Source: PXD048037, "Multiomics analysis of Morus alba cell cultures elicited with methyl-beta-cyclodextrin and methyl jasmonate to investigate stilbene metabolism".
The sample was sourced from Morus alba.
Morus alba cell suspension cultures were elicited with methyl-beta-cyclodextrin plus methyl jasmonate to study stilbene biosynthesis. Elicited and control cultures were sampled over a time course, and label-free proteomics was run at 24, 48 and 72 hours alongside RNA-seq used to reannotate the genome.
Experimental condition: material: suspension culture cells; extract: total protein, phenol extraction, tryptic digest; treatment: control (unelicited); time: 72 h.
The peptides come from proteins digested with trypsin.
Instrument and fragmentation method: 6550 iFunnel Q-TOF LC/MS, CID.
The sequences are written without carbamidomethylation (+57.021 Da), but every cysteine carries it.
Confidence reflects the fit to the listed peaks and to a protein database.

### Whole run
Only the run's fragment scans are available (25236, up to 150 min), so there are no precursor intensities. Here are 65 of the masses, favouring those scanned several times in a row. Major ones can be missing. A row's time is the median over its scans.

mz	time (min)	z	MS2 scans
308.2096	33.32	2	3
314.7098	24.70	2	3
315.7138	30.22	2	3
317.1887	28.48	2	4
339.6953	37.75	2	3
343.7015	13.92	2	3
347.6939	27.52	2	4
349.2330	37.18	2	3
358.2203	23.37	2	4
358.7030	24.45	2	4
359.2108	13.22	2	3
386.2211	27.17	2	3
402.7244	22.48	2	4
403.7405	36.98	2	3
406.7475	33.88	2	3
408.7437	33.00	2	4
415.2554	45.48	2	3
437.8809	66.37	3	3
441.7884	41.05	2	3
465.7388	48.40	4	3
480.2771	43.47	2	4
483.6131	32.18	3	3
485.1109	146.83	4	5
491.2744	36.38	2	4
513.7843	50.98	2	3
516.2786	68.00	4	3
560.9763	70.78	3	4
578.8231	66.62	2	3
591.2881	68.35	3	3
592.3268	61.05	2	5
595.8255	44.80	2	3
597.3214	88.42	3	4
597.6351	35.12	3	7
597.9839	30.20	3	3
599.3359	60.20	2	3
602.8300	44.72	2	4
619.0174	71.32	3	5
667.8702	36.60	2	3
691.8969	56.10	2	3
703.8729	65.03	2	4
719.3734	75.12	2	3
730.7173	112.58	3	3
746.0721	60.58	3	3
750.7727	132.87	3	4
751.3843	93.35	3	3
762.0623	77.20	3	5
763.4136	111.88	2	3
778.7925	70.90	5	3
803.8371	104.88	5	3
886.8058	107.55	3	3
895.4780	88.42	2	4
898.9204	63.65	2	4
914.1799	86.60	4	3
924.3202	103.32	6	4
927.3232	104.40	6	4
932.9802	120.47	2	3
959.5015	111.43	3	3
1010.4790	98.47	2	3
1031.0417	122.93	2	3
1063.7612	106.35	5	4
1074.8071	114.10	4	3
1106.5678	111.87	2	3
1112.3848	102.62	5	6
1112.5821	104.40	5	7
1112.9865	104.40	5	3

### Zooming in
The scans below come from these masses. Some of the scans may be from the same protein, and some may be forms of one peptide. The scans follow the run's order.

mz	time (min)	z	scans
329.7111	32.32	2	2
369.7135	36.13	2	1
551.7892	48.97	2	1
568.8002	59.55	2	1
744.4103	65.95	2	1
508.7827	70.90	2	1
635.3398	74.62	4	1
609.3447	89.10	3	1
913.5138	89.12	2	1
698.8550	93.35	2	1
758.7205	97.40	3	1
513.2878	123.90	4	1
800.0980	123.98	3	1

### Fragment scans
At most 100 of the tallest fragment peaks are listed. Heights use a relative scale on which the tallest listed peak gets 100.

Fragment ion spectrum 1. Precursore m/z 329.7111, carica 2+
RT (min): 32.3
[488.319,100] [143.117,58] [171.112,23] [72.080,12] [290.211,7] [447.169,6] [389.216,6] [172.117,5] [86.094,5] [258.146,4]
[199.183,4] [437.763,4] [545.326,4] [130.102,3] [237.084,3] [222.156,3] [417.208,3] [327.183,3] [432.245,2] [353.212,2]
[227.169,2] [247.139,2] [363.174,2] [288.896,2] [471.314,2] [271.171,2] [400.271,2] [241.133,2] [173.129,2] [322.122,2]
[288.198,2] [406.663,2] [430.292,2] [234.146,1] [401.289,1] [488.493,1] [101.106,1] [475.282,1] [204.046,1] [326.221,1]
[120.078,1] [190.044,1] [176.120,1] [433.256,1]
Hits: unidentified

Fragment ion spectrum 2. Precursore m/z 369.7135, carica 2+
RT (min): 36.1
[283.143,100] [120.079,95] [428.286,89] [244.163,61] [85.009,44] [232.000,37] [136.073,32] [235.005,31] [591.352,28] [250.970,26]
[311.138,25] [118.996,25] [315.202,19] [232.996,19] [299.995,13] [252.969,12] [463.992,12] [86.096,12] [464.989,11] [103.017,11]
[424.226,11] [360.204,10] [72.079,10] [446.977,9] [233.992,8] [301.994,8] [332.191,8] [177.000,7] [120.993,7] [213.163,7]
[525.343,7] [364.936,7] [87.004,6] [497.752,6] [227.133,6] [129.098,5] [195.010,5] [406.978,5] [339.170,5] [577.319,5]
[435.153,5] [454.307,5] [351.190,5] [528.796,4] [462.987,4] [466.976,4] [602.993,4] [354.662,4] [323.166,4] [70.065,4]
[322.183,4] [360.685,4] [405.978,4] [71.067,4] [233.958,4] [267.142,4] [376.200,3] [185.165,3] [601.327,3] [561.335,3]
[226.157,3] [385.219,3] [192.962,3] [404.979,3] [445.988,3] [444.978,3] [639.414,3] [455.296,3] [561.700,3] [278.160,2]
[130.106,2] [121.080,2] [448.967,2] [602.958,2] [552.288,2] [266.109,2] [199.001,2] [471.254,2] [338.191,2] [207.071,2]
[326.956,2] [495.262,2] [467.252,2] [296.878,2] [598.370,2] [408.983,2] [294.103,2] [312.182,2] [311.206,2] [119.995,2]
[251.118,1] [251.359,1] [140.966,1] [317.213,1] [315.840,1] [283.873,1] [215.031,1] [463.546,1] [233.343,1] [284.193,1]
Hits: not identified

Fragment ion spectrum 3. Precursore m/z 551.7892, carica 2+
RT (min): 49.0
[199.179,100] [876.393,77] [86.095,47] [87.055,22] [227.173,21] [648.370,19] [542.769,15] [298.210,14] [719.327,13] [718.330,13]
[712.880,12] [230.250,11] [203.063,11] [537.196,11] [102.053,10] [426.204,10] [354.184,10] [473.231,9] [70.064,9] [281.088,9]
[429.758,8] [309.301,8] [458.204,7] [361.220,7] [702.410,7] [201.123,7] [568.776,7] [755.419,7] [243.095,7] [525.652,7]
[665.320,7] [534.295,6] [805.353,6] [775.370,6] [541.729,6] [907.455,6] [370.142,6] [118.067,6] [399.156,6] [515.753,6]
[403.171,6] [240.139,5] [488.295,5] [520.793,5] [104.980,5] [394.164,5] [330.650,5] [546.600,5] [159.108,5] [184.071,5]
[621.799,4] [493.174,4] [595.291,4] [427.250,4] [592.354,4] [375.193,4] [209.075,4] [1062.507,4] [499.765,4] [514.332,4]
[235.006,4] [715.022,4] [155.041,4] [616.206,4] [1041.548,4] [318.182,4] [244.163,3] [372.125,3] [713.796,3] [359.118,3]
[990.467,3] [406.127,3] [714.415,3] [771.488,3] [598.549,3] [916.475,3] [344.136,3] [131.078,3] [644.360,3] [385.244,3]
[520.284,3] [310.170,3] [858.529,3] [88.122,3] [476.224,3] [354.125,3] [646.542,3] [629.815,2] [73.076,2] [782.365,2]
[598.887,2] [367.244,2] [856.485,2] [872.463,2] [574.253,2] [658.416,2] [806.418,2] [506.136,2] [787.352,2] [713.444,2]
Hits:
- LIASPDMMPK (confidence 90%)
Annotated peaks: {"immonium P": 70.064, "immonium L/I": 86.095, "a2": 199.179, "b2": 227.173, "y2": 244.163, "b3": 298.210, "b4": 385.244, "parent-H2O++": 542.769, "y6": 718.330, "y7-H2O": 787.352, "y7": 805.353, "y8": 876.393}

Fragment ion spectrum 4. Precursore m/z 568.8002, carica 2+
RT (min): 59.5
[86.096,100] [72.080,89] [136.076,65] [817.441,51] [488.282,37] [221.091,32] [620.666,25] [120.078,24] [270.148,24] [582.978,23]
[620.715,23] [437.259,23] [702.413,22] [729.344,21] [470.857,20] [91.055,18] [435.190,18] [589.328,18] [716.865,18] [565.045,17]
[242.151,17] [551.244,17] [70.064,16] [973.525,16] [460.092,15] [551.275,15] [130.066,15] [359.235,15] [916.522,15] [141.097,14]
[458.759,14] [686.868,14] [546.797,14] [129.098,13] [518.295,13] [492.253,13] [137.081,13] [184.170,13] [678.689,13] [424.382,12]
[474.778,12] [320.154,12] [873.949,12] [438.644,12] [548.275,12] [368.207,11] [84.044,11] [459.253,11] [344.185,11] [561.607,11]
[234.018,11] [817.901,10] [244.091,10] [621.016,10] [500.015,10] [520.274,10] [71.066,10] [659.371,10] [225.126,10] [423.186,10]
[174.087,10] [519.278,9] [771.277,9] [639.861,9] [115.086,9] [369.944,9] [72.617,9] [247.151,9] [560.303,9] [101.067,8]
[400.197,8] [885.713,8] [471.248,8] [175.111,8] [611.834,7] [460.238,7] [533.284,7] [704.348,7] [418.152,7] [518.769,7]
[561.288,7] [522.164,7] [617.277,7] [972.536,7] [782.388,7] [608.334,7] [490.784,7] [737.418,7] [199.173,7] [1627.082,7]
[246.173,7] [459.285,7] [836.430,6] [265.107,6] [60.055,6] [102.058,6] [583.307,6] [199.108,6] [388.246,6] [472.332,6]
Hits:
- YGVDLTELAR (confidence 99%)
Annotated peaks: {"immonium V": 72.080, "immonium E-H2O": 84.044, "immonium L/I": 86.096, "immonium Y": 136.076, "immonium Y isotope": 137.081, "b2": 221.091, "y3": 359.235, "b4": 435.190, "y8++": 458.759, "y4-NH3": 471.248, "y4": 488.282, "a5": 520.274, "b5": 548.275, "y5": 589.328, "y6": 702.413, "y7": 817.441, "y8": 916.522, "y9": 973.525}

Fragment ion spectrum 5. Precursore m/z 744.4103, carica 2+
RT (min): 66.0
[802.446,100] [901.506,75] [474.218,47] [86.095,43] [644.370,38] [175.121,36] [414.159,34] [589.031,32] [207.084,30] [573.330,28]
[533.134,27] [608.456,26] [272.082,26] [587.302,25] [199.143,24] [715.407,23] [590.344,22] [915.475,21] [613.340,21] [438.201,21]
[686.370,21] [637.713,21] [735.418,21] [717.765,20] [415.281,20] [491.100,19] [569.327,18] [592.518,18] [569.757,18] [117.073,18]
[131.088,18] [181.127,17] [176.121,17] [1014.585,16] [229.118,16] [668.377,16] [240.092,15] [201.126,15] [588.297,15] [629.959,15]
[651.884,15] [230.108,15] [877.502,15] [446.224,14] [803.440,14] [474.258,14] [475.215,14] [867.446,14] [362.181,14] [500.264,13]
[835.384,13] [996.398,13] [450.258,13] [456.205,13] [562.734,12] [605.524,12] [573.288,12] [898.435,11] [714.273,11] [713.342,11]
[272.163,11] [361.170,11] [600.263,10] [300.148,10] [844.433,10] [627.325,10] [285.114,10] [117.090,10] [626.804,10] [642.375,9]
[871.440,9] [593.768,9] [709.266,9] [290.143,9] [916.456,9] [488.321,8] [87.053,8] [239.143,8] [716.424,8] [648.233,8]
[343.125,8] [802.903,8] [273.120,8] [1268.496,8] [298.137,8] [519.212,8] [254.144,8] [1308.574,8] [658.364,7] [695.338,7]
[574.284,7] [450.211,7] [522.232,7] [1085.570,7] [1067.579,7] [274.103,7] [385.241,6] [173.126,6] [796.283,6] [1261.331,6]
Hits:
- ISDSALVSAAVLADR (confidence 99%)
Annotated peaks: {"immonium L/I": 86.095, "a2": 173.126, "y1": 175.121, "b2": 201.126, "y2-NH3": 273.120, "internal DSA": 274.103, "y2": 290.143, "b3-H2O": 298.137, "a5": 446.224, "b5-H2O": 456.205, "b5": 474.218, "y4": 474.258, "y5": 573.330, "b6": 587.302, "y6": 644.370, "b7": 686.370, "y7": 715.407, "y8": 802.446, "b9": 844.433, "y9": 901.506, "b10": 915.475, "y10": 1014.585}

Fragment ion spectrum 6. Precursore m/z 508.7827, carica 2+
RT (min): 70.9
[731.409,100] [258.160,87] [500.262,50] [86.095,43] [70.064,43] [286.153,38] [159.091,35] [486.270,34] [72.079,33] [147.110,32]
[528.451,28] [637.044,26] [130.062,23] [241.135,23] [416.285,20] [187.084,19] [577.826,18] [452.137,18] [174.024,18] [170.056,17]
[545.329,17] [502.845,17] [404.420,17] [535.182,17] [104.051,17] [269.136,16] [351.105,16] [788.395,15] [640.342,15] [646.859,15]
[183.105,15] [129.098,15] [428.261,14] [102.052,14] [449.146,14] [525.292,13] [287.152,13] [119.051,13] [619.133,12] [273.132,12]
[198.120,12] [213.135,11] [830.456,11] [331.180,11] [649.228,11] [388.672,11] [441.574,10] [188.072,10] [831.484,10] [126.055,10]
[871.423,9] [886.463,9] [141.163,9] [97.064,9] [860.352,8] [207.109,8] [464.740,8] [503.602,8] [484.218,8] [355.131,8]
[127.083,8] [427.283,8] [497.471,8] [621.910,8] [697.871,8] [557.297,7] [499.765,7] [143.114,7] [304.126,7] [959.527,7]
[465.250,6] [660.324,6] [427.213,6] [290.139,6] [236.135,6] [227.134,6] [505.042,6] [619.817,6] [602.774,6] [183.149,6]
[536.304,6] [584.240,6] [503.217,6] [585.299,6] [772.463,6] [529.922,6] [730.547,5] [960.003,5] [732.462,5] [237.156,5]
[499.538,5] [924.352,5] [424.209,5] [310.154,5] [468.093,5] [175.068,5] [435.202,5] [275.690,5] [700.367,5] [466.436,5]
Hits:
- WVWEGVLK (confidence 55%)
Annotated peaks: {"immonium V": 72.079, "immonium L/I": 86.095, "y1": 147.110, "immonium W": 159.091, "a2": 258.160, "b2": 286.153, "y4": 416.285, "parent-NH3++": 500.262, "y5": 545.329, "y6": 731.409}

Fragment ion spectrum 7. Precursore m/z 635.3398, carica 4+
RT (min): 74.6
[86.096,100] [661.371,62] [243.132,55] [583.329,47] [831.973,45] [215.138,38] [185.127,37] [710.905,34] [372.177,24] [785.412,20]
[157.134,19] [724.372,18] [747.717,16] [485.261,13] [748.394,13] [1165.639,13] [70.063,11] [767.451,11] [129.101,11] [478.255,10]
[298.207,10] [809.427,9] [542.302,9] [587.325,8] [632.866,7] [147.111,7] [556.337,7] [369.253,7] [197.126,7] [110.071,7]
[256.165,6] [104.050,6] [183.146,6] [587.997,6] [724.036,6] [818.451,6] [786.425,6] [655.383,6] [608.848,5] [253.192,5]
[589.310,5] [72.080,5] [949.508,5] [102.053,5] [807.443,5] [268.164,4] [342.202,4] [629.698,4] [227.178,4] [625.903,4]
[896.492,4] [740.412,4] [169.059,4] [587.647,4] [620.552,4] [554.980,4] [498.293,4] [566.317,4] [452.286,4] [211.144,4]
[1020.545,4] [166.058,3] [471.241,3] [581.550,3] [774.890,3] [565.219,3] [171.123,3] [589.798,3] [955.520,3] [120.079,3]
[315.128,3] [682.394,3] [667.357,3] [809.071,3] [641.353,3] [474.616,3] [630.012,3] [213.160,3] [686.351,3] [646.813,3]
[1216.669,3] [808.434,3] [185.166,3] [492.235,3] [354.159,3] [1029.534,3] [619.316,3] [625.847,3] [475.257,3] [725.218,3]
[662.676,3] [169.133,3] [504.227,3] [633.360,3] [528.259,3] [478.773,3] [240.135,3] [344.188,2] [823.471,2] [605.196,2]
Hits:
- LALALADEHAVSMPVAAAANEAFKK (confidence 90%)
Annotated peaks: {"immonium P": 70.063, "immonium V": 72.080, "immonium L/I": 86.096, "immonium M": 104.050, "immonium H": 110.071, "immonium F": 120.079, "y1-H2O": 129.101, "y1": 147.111, "a2": 157.134, "b2": 185.127, "internal ALA": 256.165, "internal PVA": 268.164, "b3": 298.207, "internal ANE": 315.128, "b4": 369.253, "y9++": 475.257, "b12-H2O++": 587.325, "y23++++": 589.310, "y12++": 608.848, "y19+++": 662.676, "y20+++": 686.351, "y21+++": 724.036, "y22+++": 747.717, "y23+++": 785.412, "b16-H2O++": 786.425, "y7": 807.443, "y9": 949.508, "y10": 1020.545, "y12": 1216.669}

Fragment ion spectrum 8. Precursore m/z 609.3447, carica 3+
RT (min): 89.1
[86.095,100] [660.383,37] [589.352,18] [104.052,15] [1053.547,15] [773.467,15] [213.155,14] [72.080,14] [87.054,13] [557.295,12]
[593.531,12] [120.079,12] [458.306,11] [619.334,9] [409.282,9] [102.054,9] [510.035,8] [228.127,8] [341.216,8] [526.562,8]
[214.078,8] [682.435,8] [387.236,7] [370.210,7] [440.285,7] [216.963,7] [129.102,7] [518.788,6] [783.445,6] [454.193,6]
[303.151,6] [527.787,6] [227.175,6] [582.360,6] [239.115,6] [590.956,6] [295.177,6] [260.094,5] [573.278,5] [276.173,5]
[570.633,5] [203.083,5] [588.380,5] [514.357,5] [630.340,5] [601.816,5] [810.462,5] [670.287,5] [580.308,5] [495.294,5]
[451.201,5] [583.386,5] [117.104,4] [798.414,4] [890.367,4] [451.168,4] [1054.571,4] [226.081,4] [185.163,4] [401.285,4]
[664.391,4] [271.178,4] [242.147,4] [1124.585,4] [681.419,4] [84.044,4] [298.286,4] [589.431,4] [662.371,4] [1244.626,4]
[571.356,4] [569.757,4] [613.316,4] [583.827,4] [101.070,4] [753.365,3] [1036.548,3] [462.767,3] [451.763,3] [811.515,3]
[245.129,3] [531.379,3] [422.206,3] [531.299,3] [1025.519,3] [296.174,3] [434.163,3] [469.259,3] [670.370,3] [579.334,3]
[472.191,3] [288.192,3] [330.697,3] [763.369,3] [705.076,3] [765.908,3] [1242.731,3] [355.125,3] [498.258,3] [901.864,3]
Hits:
- VIQQLVENEIAMGILR (confidence 99%)
Annotated peaks: {"immonium V": 72.080, "immonium E-H2O": 84.044, "immonium L/I": 86.095, "immonium N": 87.054, "immonium Q": 101.070, "immonium E": 102.054, "immonium M": 104.052, "a2": 185.163, "internal AM": 203.083, "internal IL": 227.175, "internal IQ": 242.147, "y2-NH3": 271.178, "y5++": 295.177, "y6++": 330.697, "b3": 341.216, "y7++": 387.236, "y3": 401.285, "y8++": 451.763, "y4": 458.306, "b5": 582.360, "y5": 589.352, "y6": 660.383, "b6-NH3": 664.391, "y12-H2O++": 670.370, "b6": 681.419, "y7": 773.467, "b7": 810.462, "b9-NH3": 1036.548, "b9": 1053.547}

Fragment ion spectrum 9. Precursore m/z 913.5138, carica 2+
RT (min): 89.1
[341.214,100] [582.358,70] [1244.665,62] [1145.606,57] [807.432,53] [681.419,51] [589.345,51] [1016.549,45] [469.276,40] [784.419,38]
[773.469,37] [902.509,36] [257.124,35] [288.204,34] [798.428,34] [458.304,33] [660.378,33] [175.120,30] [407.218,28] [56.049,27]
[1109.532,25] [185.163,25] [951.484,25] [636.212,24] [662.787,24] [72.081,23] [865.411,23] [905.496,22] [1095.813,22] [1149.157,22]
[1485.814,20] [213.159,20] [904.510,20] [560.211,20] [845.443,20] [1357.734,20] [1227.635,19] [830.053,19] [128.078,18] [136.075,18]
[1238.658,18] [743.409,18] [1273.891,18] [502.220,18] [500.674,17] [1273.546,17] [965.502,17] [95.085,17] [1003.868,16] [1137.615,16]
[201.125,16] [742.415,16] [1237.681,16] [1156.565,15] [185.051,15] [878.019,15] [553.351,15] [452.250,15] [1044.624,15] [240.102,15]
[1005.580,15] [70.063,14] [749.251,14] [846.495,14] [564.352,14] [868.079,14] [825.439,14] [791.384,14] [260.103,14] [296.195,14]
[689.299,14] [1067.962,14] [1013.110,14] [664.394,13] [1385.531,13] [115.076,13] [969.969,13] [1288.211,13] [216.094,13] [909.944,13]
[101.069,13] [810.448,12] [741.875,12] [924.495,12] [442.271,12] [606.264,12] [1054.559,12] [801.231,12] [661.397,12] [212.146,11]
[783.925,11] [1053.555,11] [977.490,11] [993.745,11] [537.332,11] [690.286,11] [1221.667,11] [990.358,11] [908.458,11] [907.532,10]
The same neutral mass as scan 8, at another charge and at about the same time. Recurring here: scan 8's b3, b5, b6, b9, y4, y5, y6 and y7.
Hits:
- VIQQLVENEIAMGILR (confidence 99%)
Annotated peaks: {"immonium V": 72.081, "immonium Q": 101.069, "y1": 175.120, "a2": 185.163, "b2": 213.159, "internal QQ": 257.124, "internal AMG": 260.103, "y2": 288.204, "b3": 341.214, "b4-NH3": 452.250, "y4": 458.304, "b4": 469.276, "b5-H2O": 564.352, "b5": 582.358, "y5": 589.345, "y6": 660.378, "b6-NH3": 664.394, "b6": 681.419, "y13++": 743.409, "y7": 773.469, "y14-H2O++": 798.428, "y14++": 807.432, "y8": 902.509, "parent-H2O++": 904.510, "y9": 1016.549, "b9": 1053.555, "b9 isotope": 1054.559, "y10": 1145.606, "y11-NH3": 1227.635, "b11": 1237.681, "y11": 1244.665, "y12": 1357.734, "y13": 1485.814}

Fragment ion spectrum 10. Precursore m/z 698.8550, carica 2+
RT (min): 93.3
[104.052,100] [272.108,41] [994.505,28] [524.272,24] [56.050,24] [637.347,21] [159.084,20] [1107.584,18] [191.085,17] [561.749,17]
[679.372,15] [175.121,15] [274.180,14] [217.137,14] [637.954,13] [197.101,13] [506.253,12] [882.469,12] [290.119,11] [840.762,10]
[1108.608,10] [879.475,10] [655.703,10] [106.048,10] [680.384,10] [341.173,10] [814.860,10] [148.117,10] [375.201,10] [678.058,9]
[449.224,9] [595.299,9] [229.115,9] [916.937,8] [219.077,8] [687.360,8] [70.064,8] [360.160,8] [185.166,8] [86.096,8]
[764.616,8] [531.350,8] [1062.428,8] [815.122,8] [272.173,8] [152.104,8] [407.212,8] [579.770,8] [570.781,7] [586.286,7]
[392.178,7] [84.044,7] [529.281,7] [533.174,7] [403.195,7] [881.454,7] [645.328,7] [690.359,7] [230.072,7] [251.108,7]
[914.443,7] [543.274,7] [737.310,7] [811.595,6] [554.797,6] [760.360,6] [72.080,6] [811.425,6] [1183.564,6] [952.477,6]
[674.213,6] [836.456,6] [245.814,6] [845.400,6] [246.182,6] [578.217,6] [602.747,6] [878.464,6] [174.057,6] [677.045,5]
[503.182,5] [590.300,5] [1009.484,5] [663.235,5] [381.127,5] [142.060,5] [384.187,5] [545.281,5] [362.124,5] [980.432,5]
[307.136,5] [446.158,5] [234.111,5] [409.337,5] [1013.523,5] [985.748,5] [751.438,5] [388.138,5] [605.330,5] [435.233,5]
Hits:
- ASMLDEIIDYVK (confidence 99%)
Annotated peaks: {"immonium V": 72.080, "immonium E-H2O": 84.044, "immonium L/I": 86.096, "immonium M": 104.052, "y2": 246.182, "b3-H2O": 272.108, "b3": 290.119, "internal MLD": 360.160, "internal IDY": 392.178, "b4": 403.195, "y4-H2O": 506.253, "y4": 524.272, "y5": 637.347, "b7": 760.360, "y7": 879.475, "y8": 994.505, "y9": 1107.584}

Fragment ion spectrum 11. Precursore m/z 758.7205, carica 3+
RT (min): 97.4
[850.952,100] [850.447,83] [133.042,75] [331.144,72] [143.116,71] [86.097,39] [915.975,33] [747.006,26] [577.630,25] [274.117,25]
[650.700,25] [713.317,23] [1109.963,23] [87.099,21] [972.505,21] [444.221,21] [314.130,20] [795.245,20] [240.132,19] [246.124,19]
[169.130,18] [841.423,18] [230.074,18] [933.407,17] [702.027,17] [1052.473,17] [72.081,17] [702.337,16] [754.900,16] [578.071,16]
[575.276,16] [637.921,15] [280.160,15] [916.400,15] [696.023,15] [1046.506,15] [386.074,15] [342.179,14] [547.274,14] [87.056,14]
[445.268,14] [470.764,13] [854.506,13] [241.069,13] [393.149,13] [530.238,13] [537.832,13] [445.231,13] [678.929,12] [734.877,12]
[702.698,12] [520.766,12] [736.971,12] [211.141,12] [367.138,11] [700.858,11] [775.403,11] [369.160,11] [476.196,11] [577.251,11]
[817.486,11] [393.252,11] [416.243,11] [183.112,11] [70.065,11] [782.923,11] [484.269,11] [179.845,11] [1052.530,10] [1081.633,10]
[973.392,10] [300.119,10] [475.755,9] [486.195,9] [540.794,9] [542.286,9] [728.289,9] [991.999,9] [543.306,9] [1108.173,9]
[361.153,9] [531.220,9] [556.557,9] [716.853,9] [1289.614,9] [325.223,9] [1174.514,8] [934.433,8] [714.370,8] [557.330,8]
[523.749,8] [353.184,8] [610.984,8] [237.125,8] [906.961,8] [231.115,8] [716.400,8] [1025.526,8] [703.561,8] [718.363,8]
Hits:
- GLCLMPISLATAISTATCHTR (confidence 90%)
Annotated peaks: {"immonium P": 70.065, "immonium L/I": 86.097, "immonium C(cam)": 133.042, "a2": 143.116, "b3": 331.144, "b4": 444.221, "y9++": 523.749, "a5": 547.274, "b5": 575.276, "y16-H2O++": 841.423, "y16++": 850.447, "y16++ isotope": 850.952, "y17-H2O++": 906.961, "y17++": 915.975, "y8-NH3": 916.400, "y8": 933.407, "y18++": 972.505, "y9": 1046.506, "y19++": 1052.530, "y12": 1289.614}

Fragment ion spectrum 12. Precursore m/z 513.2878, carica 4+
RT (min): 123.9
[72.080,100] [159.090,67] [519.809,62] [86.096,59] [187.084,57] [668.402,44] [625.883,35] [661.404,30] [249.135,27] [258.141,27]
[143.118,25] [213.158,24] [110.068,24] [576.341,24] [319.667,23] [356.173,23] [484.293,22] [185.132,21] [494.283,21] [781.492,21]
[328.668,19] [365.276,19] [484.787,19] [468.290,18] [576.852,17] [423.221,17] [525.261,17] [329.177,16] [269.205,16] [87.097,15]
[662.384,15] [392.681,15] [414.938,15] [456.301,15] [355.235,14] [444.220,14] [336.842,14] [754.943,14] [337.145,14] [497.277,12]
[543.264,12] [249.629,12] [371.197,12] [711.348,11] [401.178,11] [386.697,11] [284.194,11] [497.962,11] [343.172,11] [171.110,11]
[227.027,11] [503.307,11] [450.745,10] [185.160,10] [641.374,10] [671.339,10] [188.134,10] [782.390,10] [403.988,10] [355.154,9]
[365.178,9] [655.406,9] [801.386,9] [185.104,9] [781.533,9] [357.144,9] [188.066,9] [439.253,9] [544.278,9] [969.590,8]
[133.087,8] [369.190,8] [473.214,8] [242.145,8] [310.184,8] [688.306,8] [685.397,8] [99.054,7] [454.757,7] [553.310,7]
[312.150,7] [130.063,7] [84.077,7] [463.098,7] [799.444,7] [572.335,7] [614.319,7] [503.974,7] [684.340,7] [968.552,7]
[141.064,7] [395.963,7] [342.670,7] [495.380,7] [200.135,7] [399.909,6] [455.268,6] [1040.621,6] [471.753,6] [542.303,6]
Hits:
- EKDGIWAVLAWLSILAHK (confidence 90%)
Annotated peaks: {"immonium V": 72.080, "immonium L/I": 86.096, "immonium W": 159.090, "b2": 258.141, "internal AVL": 284.194, "internal AVLA": 355.235, "b6-H2O++": 356.173, "b6++": 365.178, "y4": 468.290, "y8++": 484.293, "y13+++": 503.307, "y9++": 519.809, "b5-H2O": 525.261, "b10++": 542.303, "y10++": 576.341, "y11++": 625.883, "y12++": 661.404, "y6": 668.402, "b6-H2O": 711.348, "y7": 781.492, "b7-H2O": 782.390}

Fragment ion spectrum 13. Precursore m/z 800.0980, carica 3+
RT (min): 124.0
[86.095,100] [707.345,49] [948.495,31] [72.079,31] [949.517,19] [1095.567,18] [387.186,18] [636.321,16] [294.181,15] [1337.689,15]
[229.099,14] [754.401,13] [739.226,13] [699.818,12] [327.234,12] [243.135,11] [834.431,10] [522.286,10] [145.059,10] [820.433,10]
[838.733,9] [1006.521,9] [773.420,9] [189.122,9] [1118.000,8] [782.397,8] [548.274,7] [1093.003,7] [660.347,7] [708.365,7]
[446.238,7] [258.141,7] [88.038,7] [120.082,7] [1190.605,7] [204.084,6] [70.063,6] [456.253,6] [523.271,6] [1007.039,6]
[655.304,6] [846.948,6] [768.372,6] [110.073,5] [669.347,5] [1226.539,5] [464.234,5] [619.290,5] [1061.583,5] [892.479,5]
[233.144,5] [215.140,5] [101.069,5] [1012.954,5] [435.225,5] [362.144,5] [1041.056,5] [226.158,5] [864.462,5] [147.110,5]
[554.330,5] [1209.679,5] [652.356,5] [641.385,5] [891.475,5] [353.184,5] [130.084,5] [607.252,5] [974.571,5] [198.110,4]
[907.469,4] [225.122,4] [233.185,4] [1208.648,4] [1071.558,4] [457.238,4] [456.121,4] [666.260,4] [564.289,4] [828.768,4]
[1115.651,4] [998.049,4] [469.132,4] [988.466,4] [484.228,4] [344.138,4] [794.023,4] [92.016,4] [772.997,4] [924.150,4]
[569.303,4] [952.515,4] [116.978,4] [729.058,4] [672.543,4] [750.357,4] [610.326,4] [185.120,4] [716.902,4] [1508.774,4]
Hits:
- SGLEPGNLLDVLELGAIANPMFK (confidence 99%)
Annotated peaks: {"immonium P": 70.063, "immonium V": 72.079, "immonium L/I": 86.095, "immonium D": 88.038, "immonium F": 120.082, "y1-NH3": 130.084, "b2": 145.059, "y1": 147.110, "internal LE-CO": 215.140, "internal LE-H2O": 225.122, "internal PM": 229.099, "internal LE": 243.135, "b3": 258.141, "y2": 294.181, "b4": 387.186, "y8++": 446.238, "y5-NH3": 619.290, "y5": 636.321, "y12++": 652.356, "b7": 655.304, "y6": 707.345, "y7": 820.433, "y8": 891.475, "y8 isotope": 892.479, "y9": 948.495, "y18-NH3++": 949.517, "y19-NH3++": 998.049, "y10": 1061.583, "b11": 1095.567, "y11": 1190.605, "b12": 1208.648, "b13": 1337.689}

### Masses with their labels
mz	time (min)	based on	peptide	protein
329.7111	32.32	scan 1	unlabelled	-
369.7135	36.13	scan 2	unlabelled	-
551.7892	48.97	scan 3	LIASPDMMPK	Ribosomal protein (W9RKB9)
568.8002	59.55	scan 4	YGVDLTELAR	Chaperone protein (W9QX74)
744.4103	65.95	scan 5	ISDSALVSAAVLADR	Chaperone protein (W9QX74)
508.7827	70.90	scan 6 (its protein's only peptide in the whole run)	WVWEGVLK (uncertain)	NECAP PHear domain-containing protein (W9RYM3), if the peptide is right (rests on one peptide)
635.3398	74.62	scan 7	LALALADEHAVSMPVAAAANEAFKK	Putative oxidoreductase (W9S144)
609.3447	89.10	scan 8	VIQQLVENEIAMGILR	Chaperone protein (W9QX74)
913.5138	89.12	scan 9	VIQQLVENEIAMGILR	Chaperone protein (W9QX74)
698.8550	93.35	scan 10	ASMLDEIIDYVK	BHLH domain-containing protein (W9QTC8)
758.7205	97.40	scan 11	GLCLMPISLATAISTATCHTR	BHLH domain-containing protein (W9QTC8)
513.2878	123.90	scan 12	EKDGIWAVLAWLSILAHK	phosphoglucomutase (alpha-D-glucose-1,6-bisphosphate-dependent) (W9RGV2)
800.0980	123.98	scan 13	SGLEPGNLLDVLELGAIANPMFK	Putative oxidoreductase (W9S144)

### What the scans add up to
- Scans 4, 5, 8 and 9: 3 peptides of Chaperone protein (L484_013650, W9QX74, Morus notabilis). These scans cover residues 260-269, 461-475 and 926-941 of its 985 residues.
- Scans 7 and 13: 2 peptides of Putative oxidoreductase (L484_027144, W9S144, Morus notabilis). These scans cover residues 194-216 and 242-266 of its 291 residues.
- Scans 10 and 11: 2 peptides of BHLH domain-containing protein (L484_002940, W9QTC8, Morus notabilis). These scans cover residues 310-321 and 413-433 of its 489 residues.